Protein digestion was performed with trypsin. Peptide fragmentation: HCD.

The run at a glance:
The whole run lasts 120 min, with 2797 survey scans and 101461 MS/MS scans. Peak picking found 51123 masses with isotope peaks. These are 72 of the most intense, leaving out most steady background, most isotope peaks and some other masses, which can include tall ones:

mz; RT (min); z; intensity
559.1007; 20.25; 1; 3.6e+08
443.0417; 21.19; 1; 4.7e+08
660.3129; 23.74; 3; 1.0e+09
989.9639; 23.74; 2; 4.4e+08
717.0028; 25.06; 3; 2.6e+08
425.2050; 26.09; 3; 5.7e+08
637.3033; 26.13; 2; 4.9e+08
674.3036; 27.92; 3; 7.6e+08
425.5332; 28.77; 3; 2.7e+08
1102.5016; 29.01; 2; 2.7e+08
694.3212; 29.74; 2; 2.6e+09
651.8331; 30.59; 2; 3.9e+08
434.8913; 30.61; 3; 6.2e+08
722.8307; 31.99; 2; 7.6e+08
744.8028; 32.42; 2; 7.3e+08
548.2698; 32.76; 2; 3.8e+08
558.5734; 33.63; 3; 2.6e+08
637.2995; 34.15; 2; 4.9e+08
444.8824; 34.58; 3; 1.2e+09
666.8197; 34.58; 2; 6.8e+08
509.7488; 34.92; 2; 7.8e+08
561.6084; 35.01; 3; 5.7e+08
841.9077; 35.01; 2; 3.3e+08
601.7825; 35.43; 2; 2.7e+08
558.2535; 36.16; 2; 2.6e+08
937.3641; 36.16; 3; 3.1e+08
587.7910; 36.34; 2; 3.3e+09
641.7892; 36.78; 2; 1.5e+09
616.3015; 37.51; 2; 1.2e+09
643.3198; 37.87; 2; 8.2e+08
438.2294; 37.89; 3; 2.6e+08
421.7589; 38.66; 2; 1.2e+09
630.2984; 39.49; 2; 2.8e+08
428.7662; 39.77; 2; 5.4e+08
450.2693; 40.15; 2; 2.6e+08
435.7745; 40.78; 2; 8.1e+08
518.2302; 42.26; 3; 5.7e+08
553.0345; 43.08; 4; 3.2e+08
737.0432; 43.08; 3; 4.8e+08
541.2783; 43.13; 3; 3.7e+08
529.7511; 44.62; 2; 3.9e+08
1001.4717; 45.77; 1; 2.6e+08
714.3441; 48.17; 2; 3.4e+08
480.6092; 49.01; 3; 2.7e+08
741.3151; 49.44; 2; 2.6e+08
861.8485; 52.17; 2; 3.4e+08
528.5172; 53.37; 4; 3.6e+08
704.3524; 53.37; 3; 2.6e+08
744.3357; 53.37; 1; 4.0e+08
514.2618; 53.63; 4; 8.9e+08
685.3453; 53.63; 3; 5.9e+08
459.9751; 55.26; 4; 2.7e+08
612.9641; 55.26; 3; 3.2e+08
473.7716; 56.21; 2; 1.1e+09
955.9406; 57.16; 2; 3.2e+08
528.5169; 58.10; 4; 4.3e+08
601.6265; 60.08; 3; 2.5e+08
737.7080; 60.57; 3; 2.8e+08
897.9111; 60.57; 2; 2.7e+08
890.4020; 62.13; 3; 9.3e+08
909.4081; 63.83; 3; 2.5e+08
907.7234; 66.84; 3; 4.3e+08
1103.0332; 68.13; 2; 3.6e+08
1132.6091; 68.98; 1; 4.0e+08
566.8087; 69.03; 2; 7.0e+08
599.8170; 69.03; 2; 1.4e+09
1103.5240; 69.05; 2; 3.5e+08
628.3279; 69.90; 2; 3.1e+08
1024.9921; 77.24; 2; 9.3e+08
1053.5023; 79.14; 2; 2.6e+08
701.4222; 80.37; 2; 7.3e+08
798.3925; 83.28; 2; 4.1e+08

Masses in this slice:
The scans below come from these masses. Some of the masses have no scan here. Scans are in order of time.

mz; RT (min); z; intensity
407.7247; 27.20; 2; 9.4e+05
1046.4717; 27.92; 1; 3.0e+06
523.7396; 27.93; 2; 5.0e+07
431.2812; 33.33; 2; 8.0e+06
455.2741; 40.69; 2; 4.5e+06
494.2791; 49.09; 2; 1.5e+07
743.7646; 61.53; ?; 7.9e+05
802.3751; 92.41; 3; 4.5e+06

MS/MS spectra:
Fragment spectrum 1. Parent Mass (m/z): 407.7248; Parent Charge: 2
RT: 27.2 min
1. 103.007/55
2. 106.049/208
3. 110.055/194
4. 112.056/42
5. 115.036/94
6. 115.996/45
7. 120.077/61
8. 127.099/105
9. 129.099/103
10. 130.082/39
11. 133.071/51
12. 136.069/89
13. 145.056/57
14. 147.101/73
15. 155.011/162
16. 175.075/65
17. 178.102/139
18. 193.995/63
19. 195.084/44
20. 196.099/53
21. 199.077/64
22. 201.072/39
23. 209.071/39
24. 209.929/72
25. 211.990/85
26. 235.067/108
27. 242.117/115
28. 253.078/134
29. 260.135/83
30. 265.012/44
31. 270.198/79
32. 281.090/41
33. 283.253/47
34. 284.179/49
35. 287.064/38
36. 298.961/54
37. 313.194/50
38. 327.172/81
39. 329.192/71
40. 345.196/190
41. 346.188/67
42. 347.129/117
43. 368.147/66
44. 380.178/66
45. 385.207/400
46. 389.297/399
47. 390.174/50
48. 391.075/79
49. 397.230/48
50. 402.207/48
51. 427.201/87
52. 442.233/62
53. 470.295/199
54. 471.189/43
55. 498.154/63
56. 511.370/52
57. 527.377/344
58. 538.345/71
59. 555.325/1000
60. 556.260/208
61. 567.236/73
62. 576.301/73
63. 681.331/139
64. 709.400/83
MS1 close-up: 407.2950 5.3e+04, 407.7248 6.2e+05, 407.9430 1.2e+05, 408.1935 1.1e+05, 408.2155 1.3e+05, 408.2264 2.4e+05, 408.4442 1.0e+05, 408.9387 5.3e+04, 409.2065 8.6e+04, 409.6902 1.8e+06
Sequence: LRDLGPGS
Reliability: 0.98
Matched peaks: y1 = 106.049 | y2-H2O = 145.056 | y3-H2O = 242.117 | b2 = 270.198 | b7-H2O 2+ = 346.188 | b3 = 385.207 | b5 = 555.325 | b7 = 709.400

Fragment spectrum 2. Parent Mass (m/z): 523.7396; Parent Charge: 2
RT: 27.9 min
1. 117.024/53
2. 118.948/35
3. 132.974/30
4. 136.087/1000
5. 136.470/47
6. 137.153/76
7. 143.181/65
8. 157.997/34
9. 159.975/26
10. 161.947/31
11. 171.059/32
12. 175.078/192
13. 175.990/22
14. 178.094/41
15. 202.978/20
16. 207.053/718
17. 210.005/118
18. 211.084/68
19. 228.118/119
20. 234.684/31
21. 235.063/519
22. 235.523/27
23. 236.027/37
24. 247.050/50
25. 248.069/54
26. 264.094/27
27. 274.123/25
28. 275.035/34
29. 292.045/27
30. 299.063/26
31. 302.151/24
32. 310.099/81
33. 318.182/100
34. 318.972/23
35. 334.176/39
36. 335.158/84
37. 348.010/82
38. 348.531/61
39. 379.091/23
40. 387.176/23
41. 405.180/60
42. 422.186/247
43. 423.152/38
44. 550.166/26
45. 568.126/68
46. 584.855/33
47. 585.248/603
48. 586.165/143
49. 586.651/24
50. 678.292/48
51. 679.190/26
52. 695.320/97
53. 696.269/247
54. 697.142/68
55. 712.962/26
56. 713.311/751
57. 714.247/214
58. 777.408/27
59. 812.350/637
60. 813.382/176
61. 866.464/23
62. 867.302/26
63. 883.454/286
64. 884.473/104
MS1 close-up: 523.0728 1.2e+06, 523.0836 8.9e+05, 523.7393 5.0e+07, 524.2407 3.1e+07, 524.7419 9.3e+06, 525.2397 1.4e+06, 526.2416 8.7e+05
Sequence: YAVQYSC(cam)R
Reliability: 0.99
Matched peaks: b3 = 334.176 | y2 = 335.158 | y3 = 422.186 | y4 = 585.248 | b6-NH3 = 695.320 | y5-NH3 = 696.269 | y5 = 713.311

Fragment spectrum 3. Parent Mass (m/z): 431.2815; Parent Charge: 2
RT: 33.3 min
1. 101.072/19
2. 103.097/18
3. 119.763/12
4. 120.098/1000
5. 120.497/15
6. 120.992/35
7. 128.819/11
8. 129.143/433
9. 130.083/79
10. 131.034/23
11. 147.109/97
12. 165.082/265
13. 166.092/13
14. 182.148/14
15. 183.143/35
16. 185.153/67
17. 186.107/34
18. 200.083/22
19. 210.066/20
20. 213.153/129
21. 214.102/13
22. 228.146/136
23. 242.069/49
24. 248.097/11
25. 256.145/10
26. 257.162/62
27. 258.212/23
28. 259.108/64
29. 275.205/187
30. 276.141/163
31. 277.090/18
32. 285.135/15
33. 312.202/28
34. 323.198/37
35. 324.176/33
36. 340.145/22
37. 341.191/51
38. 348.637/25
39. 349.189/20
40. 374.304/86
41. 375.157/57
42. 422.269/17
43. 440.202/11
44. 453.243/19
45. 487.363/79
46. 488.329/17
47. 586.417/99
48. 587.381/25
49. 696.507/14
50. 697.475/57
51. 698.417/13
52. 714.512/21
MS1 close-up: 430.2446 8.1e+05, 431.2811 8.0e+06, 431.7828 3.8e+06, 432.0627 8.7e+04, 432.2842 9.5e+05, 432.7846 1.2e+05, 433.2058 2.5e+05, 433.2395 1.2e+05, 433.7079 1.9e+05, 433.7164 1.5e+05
Sequence: FQVLVKK
Reliability: 0.99
Matched peaks: immonium Q = 101.072 | y1-NH3 = 130.083 | y1 = 147.109 | b2-NH3 = 259.108 | y2 = 275.205 | b2 = 276.141 | precursor-H2O 2+ = 422.269 | y4 = 487.363 | y5 = 586.417 | y6-NH3 = 697.475 | b6-NH3 = 698.417 | y6 = 714.512

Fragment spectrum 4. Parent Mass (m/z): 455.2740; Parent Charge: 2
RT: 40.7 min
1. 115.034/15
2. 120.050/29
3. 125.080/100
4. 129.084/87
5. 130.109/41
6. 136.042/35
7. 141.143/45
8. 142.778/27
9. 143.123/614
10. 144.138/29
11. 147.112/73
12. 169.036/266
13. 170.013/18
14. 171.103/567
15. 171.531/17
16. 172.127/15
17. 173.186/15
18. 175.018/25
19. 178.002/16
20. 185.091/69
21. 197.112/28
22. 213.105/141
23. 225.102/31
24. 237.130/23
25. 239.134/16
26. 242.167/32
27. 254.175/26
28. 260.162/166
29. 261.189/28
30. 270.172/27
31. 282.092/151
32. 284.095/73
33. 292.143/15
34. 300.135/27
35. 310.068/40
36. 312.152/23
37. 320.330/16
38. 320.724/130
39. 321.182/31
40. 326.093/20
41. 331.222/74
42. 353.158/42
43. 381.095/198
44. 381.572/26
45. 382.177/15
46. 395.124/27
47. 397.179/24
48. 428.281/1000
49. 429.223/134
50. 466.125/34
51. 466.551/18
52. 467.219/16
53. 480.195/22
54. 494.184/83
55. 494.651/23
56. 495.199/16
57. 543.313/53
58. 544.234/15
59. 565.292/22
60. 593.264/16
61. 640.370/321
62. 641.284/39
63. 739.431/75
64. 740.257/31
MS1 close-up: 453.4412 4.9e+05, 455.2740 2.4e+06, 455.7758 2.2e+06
Sequence: AVVPDPALK
Reliability: 0.99
Matched peaks: a2 = 143.123 | y1 = 147.112 | b3 = 270.172 | int VPD = 312.152 | y3 = 331.222 | y4 = 428.281 | y5 = 543.313 | y6 = 640.370 | y7 = 739.431

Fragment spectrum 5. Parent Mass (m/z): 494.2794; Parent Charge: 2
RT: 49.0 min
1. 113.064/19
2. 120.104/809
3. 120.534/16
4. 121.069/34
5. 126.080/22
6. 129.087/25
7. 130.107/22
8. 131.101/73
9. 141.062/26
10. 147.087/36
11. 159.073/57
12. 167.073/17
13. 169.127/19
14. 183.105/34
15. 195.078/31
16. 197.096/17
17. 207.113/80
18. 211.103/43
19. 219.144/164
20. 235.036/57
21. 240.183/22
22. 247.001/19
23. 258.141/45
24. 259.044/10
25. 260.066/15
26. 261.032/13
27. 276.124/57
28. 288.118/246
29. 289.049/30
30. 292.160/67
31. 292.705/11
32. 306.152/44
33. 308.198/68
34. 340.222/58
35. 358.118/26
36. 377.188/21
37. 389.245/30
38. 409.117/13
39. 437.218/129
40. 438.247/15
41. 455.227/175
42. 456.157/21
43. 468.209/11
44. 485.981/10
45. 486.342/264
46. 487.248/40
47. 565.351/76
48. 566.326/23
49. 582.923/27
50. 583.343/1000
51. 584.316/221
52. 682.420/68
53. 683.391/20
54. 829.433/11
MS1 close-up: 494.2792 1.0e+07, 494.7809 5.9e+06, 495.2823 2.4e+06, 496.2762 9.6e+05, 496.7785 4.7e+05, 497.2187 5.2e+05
Sequence: ASFVPPLEK
Reliability: 0.99
Matched peaks: b2-H2O = 141.062 | b2 = 159.073 | y2-H2O = 258.141 | b3 = 306.152 | int PPL = 308.198 | y3 = 389.245 | y5-H2O = 565.351 | y5-NH3 = 566.326 | y5 = 583.343 | y6 = 682.420

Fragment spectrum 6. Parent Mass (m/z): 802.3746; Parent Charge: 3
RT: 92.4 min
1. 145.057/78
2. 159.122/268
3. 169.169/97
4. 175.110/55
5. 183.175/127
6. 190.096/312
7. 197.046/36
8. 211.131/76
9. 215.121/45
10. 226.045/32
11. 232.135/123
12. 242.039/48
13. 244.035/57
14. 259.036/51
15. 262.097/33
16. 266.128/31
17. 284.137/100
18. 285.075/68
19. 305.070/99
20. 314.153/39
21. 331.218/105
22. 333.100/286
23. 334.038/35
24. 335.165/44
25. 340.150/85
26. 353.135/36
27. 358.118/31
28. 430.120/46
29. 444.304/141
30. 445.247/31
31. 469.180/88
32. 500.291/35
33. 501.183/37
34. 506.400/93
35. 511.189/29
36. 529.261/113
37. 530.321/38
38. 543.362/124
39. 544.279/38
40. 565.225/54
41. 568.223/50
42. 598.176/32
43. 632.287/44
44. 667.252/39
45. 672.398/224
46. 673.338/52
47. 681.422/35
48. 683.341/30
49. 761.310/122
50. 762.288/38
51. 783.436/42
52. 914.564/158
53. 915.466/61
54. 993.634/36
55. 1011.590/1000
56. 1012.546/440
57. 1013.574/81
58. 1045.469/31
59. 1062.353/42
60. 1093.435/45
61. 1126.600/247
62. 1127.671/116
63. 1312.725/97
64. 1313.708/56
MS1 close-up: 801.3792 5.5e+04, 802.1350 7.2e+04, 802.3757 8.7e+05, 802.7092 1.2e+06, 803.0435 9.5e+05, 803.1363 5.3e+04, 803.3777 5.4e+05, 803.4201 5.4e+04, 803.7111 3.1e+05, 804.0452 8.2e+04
Sequence: (cam)-DC(cam)PVSSFNEWDPLEEVIVGR
Reliability: 0.35
Matched peaks: a1 = 145.057 | y2-NH3 = 215.121 | y2 = 232.135 | y3 = 331.218 | b2 = 333.100 | y4 = 444.304 | b4-H2O = 511.189 | y5 = 543.362 | y6 = 672.398 | y7-H2O = 783.436 | y8 = 914.564 | y9 = 1011.590 | b9 = 1093.435 | y10 = 1126.600 | y11 = 1312.725 | y11 isotope = 1313.708

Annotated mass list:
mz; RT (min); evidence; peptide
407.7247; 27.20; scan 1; LRDLGPGS
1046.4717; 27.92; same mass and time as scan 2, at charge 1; YAVQYSC(cam)R
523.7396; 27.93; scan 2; YAVQYSC(cam)R
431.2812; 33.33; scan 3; FQVLVKK
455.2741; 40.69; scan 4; AVVPDPALK
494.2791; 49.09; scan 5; ASFVPPLEK
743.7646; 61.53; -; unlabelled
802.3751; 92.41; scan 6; (cam)-DC(cam)PVSSFNEWDPLEEVIVGR (only a guess)